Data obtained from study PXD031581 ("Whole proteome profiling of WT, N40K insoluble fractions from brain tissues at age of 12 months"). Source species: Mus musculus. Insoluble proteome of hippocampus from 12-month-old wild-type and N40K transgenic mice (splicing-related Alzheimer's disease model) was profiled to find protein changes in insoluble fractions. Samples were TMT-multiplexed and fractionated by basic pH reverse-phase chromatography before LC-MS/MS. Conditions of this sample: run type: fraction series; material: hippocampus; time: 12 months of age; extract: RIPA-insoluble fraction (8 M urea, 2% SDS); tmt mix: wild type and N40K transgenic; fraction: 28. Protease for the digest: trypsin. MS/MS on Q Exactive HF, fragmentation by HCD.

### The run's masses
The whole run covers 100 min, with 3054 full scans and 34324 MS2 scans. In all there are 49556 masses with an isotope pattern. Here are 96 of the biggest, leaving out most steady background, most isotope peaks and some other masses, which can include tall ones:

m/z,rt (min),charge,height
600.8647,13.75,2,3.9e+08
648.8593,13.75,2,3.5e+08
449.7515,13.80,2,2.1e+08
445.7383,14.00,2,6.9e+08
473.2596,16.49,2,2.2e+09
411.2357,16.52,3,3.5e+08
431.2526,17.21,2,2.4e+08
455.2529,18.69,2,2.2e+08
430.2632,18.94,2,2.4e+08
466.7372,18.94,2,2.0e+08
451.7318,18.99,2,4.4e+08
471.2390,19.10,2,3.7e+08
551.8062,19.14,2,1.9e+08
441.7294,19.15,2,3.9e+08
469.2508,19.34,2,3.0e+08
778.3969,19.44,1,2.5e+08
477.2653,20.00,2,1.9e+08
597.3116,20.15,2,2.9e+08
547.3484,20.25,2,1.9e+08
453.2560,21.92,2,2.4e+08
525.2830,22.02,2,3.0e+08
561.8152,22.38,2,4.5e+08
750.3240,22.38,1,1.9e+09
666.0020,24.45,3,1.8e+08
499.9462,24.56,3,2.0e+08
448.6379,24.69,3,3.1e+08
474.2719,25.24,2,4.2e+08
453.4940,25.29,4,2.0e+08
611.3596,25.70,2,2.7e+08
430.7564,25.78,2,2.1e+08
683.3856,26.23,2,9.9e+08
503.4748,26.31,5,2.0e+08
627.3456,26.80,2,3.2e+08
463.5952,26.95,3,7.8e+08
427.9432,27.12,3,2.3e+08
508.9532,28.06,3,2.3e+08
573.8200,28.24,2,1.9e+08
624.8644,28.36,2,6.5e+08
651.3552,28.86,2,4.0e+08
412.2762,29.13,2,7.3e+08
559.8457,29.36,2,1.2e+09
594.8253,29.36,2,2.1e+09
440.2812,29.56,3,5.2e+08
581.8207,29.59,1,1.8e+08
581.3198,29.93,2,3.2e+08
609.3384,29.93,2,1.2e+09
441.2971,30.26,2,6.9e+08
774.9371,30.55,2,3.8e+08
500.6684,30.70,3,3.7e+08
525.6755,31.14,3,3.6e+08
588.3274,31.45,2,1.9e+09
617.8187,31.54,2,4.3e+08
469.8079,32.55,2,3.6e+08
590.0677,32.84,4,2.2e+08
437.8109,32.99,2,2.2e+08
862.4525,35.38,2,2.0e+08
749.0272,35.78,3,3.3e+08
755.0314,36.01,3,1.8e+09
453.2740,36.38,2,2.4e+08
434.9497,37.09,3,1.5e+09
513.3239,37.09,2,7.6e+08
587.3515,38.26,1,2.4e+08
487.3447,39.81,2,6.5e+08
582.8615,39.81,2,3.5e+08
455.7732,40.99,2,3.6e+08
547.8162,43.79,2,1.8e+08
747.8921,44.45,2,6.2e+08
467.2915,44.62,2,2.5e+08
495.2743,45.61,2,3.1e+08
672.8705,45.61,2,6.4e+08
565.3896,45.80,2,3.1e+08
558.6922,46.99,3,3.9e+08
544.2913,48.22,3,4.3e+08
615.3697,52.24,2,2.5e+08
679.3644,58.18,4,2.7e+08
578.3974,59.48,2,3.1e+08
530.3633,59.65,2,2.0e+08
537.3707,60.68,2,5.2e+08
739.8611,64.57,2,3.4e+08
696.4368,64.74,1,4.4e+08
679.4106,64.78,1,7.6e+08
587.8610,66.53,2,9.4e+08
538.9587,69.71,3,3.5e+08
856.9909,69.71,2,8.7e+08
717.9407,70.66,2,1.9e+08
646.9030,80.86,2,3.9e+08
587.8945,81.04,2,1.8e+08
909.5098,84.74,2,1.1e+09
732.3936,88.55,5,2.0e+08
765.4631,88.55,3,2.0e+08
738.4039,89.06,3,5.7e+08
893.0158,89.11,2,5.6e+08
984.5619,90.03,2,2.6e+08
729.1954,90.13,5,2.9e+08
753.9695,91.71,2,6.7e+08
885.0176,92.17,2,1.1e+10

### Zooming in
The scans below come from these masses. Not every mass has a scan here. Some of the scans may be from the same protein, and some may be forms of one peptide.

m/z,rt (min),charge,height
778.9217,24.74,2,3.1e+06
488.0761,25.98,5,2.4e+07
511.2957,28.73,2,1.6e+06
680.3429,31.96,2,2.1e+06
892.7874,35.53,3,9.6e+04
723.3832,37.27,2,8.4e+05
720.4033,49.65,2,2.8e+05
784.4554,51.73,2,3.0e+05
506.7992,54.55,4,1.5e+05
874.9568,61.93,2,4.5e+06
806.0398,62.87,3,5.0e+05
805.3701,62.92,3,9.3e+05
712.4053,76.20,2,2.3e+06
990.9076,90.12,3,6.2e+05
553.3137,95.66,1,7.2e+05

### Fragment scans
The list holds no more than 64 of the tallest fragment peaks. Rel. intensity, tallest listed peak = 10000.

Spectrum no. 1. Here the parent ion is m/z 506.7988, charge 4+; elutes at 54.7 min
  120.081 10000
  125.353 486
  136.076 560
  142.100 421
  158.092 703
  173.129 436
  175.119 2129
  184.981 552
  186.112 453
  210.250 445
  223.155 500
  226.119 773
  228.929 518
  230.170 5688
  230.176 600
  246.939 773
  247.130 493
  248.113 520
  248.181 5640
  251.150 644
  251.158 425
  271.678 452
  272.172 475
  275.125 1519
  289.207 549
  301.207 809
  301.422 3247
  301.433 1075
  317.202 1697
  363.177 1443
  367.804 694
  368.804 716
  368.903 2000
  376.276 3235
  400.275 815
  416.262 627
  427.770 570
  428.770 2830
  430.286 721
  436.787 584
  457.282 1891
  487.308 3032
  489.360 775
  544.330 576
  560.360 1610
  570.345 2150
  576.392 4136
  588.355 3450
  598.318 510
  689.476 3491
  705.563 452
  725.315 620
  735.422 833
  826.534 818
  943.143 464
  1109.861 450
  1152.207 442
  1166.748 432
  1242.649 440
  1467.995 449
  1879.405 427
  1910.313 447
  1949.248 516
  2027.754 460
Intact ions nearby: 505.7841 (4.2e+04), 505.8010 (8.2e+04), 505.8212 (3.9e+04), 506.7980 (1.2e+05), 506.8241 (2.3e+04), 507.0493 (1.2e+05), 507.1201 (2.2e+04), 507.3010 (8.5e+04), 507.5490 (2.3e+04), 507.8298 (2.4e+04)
Labelled peaks: Imm-F (120.081) | int. HI-CO (223.155) | int. PQ (226.119) | tag ion (230.170) | int. HH-CO (247.130) | int. HI (251.150) | int. HH (275.125) | a1 (289.207) | b1 (317.202) | int. PQH (363.177) | y1 (376.276) | b2 (430.286) | b3 (487.308) | y2 (489.360) | a4 (560.360) | b4-H2O (570.345) | y3 (576.392) | b4 (588.355) | y4 (689.476) | b5 (735.422) | y5 (826.534)
Top hit: [TMT6plex]-SLGTFTPQHHISLK[TMT6plex] - near certain

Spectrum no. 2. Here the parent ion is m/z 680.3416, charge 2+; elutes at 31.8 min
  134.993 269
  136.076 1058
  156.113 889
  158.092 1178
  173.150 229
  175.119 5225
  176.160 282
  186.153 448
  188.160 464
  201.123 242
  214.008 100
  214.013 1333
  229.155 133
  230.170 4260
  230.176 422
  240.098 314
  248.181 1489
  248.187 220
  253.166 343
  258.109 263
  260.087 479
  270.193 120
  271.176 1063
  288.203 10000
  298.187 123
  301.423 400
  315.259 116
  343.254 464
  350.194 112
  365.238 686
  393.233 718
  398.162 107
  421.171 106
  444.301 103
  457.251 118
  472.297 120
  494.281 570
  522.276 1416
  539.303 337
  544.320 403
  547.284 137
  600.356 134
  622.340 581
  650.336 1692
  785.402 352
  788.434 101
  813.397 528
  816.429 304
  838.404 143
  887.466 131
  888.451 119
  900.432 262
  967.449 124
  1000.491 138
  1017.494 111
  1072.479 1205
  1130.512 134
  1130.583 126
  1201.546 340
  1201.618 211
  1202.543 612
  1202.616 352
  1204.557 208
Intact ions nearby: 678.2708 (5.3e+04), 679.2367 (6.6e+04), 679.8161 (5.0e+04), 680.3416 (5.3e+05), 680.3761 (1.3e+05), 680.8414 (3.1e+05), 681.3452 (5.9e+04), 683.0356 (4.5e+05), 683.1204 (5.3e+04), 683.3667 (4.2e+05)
Labelled peaks: Imm-Y (136.076) | y1-NH3 (158.092) | y1 (175.119) | tag ion (230.170) | int. EQ-H2O (240.098) | int. EQ (258.109) | int. SGD (260.087) | y2-H2O (270.193) | y2-NH3 (271.176) | y2 (288.203) | a1 (365.238) | b1 (393.233) | int. EQY (421.171) | a2 (494.281) | b2 (522.276) | y5 (547.284) | a3 (622.340) | b3 (650.336) | a4 (785.402) | b4 (813.397) | y7 (838.404) | b5 (900.432) | y8 (967.449) | b7 (1072.479)
Top hit: [TMT6plex]-YEQYSGDIR - near certain

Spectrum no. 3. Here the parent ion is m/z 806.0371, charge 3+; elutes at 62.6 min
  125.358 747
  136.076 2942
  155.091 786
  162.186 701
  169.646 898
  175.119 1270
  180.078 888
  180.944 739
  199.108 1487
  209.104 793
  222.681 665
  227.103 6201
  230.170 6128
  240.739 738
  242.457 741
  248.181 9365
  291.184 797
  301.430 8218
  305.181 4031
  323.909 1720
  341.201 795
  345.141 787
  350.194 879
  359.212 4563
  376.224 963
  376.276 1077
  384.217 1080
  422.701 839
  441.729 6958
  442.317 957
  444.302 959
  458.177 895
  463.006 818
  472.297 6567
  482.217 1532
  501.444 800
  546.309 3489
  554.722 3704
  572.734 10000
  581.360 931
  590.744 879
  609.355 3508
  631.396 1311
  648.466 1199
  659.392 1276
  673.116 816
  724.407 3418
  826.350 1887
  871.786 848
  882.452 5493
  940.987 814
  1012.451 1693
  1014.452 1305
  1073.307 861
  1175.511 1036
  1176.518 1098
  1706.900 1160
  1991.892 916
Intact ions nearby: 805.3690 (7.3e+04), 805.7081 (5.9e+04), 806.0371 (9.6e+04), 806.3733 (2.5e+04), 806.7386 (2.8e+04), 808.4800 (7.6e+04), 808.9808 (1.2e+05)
Labelled peaks: Imm-Y (136.076) | y1 (175.119) | tag ion (230.170) | b3 2+ (305.181) | int. TNE (345.141) | b1 (359.212) | b5 2+ (384.217) | b6 2+ (441.729) | a2 (444.302) | b2 (472.297) | y3 (482.217) | a3 (581.360) | b3 (609.355) | y6 (826.350) | b6 (882.452) | y8 (1012.451) | y9 (1175.511) | y9 isotope (1176.518)
Top hit: [TMT6plex]-ELHASDMPEYSVTNEFC[Carbamidomethyl]R picked at isotope +2 - near certain

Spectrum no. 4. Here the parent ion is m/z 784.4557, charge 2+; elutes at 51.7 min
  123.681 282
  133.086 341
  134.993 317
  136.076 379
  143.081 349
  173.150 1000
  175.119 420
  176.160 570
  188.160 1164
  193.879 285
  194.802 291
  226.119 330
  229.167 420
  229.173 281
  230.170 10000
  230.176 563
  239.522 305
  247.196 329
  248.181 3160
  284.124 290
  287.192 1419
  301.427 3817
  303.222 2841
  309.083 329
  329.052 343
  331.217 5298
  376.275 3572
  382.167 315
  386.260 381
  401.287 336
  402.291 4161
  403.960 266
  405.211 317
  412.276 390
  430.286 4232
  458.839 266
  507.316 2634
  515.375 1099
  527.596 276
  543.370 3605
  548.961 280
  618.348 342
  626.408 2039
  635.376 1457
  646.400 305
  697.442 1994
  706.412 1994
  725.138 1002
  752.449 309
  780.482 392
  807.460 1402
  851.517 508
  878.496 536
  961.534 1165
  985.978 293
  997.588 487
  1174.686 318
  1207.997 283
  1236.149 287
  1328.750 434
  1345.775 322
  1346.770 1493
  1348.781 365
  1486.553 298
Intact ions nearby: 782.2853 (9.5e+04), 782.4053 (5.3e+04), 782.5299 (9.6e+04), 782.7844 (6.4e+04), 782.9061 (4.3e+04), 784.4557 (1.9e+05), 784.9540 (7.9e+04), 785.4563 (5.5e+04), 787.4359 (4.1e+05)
Labelled peaks: tag ion (230.170) | a1 (303.222) | b1 (331.217) | y1 (376.275) | a2 (402.291) | b2-H2O (412.276) | b2 (430.286) | y2 (507.316) | a3 (515.375) | b3 (543.370) | y3-NH3 (618.348) | b4-CH4SO (626.408) | y3 (635.376) | b5-CH4SO (697.442) | y4 (706.412) | p-CH4SO 2+ (752.449) | y5 (807.460) | y6 (878.496) | y7-CH4SO (961.534) | b8-CH4SO (997.588)
Top hit: [TMT6plex]-TVLM[Oxidation]ATAQMK[TMT6plex] - near certain

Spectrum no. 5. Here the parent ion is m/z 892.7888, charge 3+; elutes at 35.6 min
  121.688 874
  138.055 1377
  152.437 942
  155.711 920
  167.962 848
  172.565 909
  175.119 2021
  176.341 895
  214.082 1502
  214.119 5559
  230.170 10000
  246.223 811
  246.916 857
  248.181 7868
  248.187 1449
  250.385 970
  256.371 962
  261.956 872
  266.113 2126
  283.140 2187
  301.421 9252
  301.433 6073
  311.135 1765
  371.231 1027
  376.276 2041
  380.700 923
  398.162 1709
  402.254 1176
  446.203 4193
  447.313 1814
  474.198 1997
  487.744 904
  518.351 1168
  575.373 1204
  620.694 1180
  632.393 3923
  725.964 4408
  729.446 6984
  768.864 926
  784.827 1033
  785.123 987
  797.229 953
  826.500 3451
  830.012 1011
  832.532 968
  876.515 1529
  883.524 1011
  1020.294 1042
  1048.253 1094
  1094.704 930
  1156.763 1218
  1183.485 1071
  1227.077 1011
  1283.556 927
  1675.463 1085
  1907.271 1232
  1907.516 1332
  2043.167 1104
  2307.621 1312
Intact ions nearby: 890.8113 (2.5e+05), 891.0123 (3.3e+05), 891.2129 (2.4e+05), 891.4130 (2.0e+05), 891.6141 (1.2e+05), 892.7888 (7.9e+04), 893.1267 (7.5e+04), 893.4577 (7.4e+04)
Labelled peaks: tag ion (230.170) | b3-CH4SO (311.135) | y1 (376.276) | y2 (447.313) | b4-CH4SO (474.198) | y3 (518.351) | y4 (575.373) | y5 (632.393) | y6 (729.446) | y7 (826.500) | y8 (883.524)
Top hit: [Acetyl]-AM[Oxidation]NYSAK[TMT6plex]DEVDGGPAGPPGGAAK[TMT6plex] - very likely

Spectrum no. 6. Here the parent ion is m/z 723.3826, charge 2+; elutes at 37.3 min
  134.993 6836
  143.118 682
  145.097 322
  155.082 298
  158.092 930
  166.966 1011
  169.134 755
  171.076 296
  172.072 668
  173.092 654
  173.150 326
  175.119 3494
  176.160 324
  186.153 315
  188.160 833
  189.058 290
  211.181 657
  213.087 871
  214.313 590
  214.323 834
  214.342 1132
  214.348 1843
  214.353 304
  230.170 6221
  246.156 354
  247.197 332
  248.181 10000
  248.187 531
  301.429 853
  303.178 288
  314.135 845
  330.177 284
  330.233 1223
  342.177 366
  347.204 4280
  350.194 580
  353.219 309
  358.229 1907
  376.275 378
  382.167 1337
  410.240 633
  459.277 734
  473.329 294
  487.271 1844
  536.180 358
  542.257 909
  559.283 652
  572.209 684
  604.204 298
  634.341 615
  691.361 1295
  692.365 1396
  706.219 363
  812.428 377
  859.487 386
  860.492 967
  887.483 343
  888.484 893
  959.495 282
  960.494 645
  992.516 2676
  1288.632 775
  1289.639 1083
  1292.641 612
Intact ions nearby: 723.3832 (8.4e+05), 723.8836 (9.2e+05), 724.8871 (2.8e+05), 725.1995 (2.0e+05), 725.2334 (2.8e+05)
Labelled peaks: y1-NH3 (158.092) | y1 (175.119) | tag ion (230.170) | y2 (246.156) | int. PDT (314.135) | y3-NH3 (330.177) | a1 (330.233) | y3 (347.204) | b1 (358.229) | a2 (459.277) | b2 (487.271) | y5-NH3 (542.257) | y5 (559.283) | b3 (634.341) | b4 (691.361) | y8 (812.428) | a6 (859.487) | b6 (887.483) | y9 (959.495)
Top hit: [TMT6plex]-QEFGPVPDTAR - near certain

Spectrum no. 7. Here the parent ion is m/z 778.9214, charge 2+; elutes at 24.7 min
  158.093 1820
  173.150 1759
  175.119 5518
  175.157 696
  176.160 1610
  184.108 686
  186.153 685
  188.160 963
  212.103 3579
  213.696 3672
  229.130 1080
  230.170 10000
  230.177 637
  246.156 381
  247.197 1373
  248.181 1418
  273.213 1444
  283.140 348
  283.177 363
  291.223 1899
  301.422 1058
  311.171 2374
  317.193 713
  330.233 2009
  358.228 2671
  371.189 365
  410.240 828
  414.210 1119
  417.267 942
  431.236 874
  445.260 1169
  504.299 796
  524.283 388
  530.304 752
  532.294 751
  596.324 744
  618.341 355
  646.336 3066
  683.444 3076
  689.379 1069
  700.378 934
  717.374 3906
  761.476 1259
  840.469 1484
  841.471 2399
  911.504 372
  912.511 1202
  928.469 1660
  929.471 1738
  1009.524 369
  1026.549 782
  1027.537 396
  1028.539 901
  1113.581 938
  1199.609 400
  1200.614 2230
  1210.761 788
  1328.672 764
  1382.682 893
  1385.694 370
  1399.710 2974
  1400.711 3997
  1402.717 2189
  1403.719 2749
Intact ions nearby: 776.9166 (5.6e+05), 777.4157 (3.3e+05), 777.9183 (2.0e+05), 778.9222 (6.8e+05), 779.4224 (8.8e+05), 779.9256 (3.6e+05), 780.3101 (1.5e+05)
Labelled peaks: y1-NH3 (158.093) | y1 (175.119) | y2-NH3 (229.130) | tag ion (230.170) | y2 (246.156) | int. NAP (283.140) | int. PNV (311.171) | y3 (317.193) | a1 (330.233) | b1 (358.228) | int. PNVV (410.240) | y4-NH3 (414.210) | a2 (417.267) | y4 (431.236) | b2 (445.260) | a3 (504.299) | int. PNVVN (524.283) | y5 (530.304) | b3 (532.294) | a4 (618.341) | b4 (646.336) | a5 (689.379) | b5 (717.374) | y8 (840.469) | y9 (911.504) | b7 (928.469) | b7 isotope (929.471) | b8-H2O (1009.524) | b8 (1027.537) | y12 (1199.609)
Top hit: [TMT6plex]-QSSNAPNVVNAAR - near certain

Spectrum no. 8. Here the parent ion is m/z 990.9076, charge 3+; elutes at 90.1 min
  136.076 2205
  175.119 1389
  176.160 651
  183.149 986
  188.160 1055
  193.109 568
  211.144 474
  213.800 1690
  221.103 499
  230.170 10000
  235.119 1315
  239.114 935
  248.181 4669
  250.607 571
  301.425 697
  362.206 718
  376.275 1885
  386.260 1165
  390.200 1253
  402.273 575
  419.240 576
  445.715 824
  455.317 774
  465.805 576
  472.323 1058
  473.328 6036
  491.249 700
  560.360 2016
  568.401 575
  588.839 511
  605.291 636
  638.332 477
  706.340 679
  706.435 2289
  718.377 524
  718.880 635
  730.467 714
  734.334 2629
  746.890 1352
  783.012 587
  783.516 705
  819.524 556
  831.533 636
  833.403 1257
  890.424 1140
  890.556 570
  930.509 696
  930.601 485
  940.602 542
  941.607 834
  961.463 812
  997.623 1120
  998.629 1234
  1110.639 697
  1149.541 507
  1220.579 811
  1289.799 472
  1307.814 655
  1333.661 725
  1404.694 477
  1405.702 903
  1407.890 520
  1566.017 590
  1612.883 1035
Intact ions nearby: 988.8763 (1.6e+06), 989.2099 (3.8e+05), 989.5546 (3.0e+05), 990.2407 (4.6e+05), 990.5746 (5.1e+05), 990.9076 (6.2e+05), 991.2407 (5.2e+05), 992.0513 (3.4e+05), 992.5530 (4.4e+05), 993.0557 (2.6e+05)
Labelled peaks: tag ion (230.170) | a1 (362.206) | y1 (376.275) | b1 (390.200) | y2-H2O (455.317) | y2 (473.328) | b2 (491.249) | y3 (560.360) | int. PK[TMT6plex]I (568.401) | b4 (605.291) | a5 (706.340) | y5 (730.467) | b5 (734.334) | y11 2+ (783.012) | y11 2+ isotope (783.516) | b6 (833.403) | b7 (890.424) | y7 (940.602) | y7 isotope (941.607) | b8 (961.463) | y8 (997.623) | y8 isotope (998.629) | b10 (1149.541) | b11 (1220.579) | b12 (1333.661) | b13 (1404.694) | b13 isotope (1405.702)
Top hit: [TMT6plex]-C[Carbamidomethyl]TGGEVGATSALAPK[TMT6plex]IGPLGLSPK[TMT6plex] picked at isotope +2 - near certain

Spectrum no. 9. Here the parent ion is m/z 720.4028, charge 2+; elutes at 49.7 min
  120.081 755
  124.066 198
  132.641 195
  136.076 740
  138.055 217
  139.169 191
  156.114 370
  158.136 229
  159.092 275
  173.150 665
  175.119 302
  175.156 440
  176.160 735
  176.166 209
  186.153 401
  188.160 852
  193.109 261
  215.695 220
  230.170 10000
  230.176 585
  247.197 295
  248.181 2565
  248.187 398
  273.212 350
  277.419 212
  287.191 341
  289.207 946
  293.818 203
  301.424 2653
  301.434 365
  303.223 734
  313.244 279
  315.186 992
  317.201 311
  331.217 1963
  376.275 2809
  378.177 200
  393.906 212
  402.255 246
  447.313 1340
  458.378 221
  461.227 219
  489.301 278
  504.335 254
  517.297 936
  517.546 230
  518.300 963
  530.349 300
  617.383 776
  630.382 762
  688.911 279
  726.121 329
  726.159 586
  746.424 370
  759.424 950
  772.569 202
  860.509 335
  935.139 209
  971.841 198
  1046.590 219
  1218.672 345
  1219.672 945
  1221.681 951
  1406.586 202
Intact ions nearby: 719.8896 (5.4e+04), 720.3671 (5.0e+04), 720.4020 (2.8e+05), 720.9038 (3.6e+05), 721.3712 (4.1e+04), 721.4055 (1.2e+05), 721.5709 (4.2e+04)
Labelled peaks: Imm-W (159.092) | tag ion (230.170) | a1 (303.223) | b1 (331.217) | y1 (376.275) | y2 (447.313) | a2 (489.301) | b2 (517.297) | y3-CH4SO (530.349) | y4-CH4SO (617.383) | b3 (630.382) | y5-CH4SO (746.424) | b4 (759.424)
Top hit: [TMT6plex]-TWLESM[Oxidation]AK[TMT6plex] - near certain

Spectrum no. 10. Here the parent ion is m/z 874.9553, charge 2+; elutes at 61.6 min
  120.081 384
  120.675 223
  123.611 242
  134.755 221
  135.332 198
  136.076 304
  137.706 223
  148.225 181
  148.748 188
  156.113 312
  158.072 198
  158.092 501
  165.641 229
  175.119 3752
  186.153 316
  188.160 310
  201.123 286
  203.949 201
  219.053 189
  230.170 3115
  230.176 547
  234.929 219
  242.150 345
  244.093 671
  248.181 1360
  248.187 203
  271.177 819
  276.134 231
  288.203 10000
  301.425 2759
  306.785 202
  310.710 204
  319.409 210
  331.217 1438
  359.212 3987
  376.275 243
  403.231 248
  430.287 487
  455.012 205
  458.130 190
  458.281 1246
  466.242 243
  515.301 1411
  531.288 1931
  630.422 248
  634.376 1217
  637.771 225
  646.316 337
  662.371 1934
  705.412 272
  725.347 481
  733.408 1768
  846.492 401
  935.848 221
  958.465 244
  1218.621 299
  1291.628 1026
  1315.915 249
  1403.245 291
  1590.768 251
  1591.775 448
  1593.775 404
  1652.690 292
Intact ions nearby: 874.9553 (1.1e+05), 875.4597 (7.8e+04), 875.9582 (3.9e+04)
Labelled peaks: Imm-F (120.081) | y1-NH3 (158.092) | y1 (175.119) | tag ion (230.170) | int. LQ (242.150) | int. DQ (244.093) | y2-NH3 (271.177) | int. GFA (276.134) | y2 (288.203) | a1 (331.217) | b1 (359.212) | y3 (403.231) | a2 (430.287) | b2 (458.281) | b3 (515.301) | y4 (531.288) | a4 (634.376) | y5 (646.316) | b4 (662.371) | a5 (705.412) | b5 (733.408) | b6 (846.492) | b9 (1218.621) | y11 (1291.628)
Top hit: [TMT6plex]-EVGFALQEDQDIR - near certain

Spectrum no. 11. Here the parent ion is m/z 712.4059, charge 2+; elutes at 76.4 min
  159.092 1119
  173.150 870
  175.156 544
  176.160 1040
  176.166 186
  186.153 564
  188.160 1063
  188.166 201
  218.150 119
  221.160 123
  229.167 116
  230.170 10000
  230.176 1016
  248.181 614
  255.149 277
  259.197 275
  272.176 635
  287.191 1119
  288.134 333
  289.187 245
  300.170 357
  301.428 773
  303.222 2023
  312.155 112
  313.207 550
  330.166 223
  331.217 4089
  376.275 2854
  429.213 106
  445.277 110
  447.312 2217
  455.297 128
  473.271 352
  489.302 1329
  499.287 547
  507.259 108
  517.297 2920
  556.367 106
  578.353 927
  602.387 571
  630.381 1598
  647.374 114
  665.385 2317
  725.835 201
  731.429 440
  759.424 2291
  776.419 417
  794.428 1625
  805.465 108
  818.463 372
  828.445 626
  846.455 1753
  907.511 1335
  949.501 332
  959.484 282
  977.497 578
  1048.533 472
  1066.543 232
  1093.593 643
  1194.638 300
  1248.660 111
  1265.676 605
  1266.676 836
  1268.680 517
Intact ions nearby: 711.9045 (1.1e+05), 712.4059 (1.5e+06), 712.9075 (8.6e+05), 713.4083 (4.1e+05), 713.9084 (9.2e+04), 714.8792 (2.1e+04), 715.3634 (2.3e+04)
Compared with scan 9, this peptide measures about 15.99 Da lighter. The peaks in common include that scan's b1, b2, b3, b4, y1 and y2.
Labelled peaks: Imm-W (159.092) | tag ion (230.170) | int. WL-CO (272.176) | int. WL (300.170) | a1 (303.222) | int. LES-H2O (312.155) | int. LES (330.166) | b1 (331.217) | y1 (376.275) | int. WLE (429.213) | y2 (447.312) | a2 (489.302) | b2-H2O (499.287) | b2 (517.297) | y3 (578.353) | a3 (602.387) | b3 (630.381) | y4-H2O (647.374) | y4 (665.385) | a4 (731.429) | b4 (759.424) | y5-H2O (776.419) | y5 (794.428) | a5 (818.463) | b5-H2O (828.445) | b5 (846.455) | y6 (907.511) | a6 (949.501) | b6-H2O (959.484) | b6 (977.497) | b7 (1048.533) | y7 (1093.593)
Top hit: [TMT6plex]-TWLESMAK[TMT6plex] - near certain

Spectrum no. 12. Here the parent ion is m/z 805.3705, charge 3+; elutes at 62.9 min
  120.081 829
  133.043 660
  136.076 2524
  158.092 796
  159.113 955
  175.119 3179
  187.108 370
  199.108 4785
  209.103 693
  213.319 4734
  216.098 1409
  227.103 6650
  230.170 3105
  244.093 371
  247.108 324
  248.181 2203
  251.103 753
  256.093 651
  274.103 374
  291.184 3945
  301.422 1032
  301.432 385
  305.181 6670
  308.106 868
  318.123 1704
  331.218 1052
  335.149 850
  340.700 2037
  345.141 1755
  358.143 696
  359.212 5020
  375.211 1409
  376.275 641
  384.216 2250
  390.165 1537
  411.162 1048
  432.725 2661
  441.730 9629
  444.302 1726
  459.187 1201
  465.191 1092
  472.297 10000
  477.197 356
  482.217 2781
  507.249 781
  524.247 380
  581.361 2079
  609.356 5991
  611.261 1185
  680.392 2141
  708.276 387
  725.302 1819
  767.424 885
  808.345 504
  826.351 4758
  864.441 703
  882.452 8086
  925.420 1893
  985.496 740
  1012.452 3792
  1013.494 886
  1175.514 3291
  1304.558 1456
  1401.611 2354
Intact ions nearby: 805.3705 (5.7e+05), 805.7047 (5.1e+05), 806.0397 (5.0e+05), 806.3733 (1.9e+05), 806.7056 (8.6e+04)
Labelled peaks: Imm-F (120.081) | Imm-C(cam) (133.043) | Imm-Y (136.076) | y1-NH3 (158.092) | int. SV-CO (159.113) | y1 (175.119) | int. SV (187.108) | int. PE-CO (199.108) | int. HA (209.103) | int. TN (216.098) | int. PE (227.103) | tag ion (230.170) | int. NE (244.093) | int. YS (251.103) | int. ASD-H2O (256.093) | int. ASD (274.103) | b3 2+ (305.181) | int. FC[Carbamidomethyl] (308.106) | y2-NH3 (318.123) | a1 (331.218) | y2 (335.149) | b4 2+ (340.700) | int. TNE (345.141) | int. MPE (358.143) | b1 (359.212) | b5-H2O 2+ (375.211) | b5 2+ (384.216) | int. PEY (390.165) | int. HASD (411.162) | b6-H2O 2+ (432.725) | b6 2+ (441.730) | a2 (444.302) | y3-NH3 (465.191) | b2 (472.297) | int. PEYS (477.197) | y3 (482.217) | b7 2+ (507.249) | a3 (581.361) | b3 (609.356) | y4 (611.261) | b4 (680.392) | y5-NH3 (708.276) | y5 (725.302) | b5 (767.424) | y6-H2O (808.345) | y6 (826.351) | b6-H2O (864.441) | b6 (882.452) | y7 (925.420) | a7 (985.496) | y8 (1012.452) | b7 (1013.494) | y9 (1175.514) | y10 (1304.558) | y11 (1401.611)
Top hit: [TMT6plex]-ELHASDMPEYSVTNEFC[Carbamidomethyl]R - near certain

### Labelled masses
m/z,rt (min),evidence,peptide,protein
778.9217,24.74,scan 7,[TMT6plex]-QSSNAPNVVNAAR,Kcnab1
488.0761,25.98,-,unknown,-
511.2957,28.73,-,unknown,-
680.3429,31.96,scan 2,[TMT6plex]-YEQYSGDIR,Dock10
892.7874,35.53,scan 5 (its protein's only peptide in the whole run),[Acetyl]-AM[Oxidation]NYSAK[TMT6plex]DEVDGGPAGPPGGAAK[TMT6plex],Tmem30a (rests on one peptide)
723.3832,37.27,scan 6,[TMT6plex]-QEFGPVPDTAR,Aco2
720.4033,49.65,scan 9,[TMT6plex]-TWLESM[Oxidation]AK[TMT6plex],Dock10
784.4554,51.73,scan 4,[TMT6plex]-TVLM[Oxidation]ATAQMK[TMT6plex],Dock10 (or a close relative)
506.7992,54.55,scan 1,[TMT6plex]-SLGTFTPQHHISLK[TMT6plex],Kcnab1
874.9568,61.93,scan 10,[TMT6plex]-EVGFALQEDQDIR,Dock10
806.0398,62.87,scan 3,[TMT6plex]-ELHASDMPEYSVTNEFC[Carbamidomethyl]R picked at isotope +2,Dock10
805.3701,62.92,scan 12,[TMT6plex]-ELHASDMPEYSVTNEFC[Carbamidomethyl]R,Dock10
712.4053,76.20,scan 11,[TMT6plex]-TWLESMAK[TMT6plex],Dock10
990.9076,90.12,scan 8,[TMT6plex]-C[Carbamidomethyl]TGGEVGATSALAPK[TMT6plex]IGPLGLSPK[TMT6plex] picked at isotope +2,Rpl12
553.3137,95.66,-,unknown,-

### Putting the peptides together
- Scans 1 and 7: 2 peptides of Voltage-gated potassium channel subunit beta-1 (Kcnab1, P63143). These scans cover residues 25-37 and 49-62 of its 401 residues.
- Scans 2, 3, 4, 9, 10, 11 and 12: 5 peptides of Dedicator of cytokinesis protein 10 (Dock10, Q8BZN6). These scans cover residues 127-135, 1132-1149, 1160-1172, 1663-1672 and 1701-1708 of its 2187 residues. 1 of the peptides could also come from a close relative.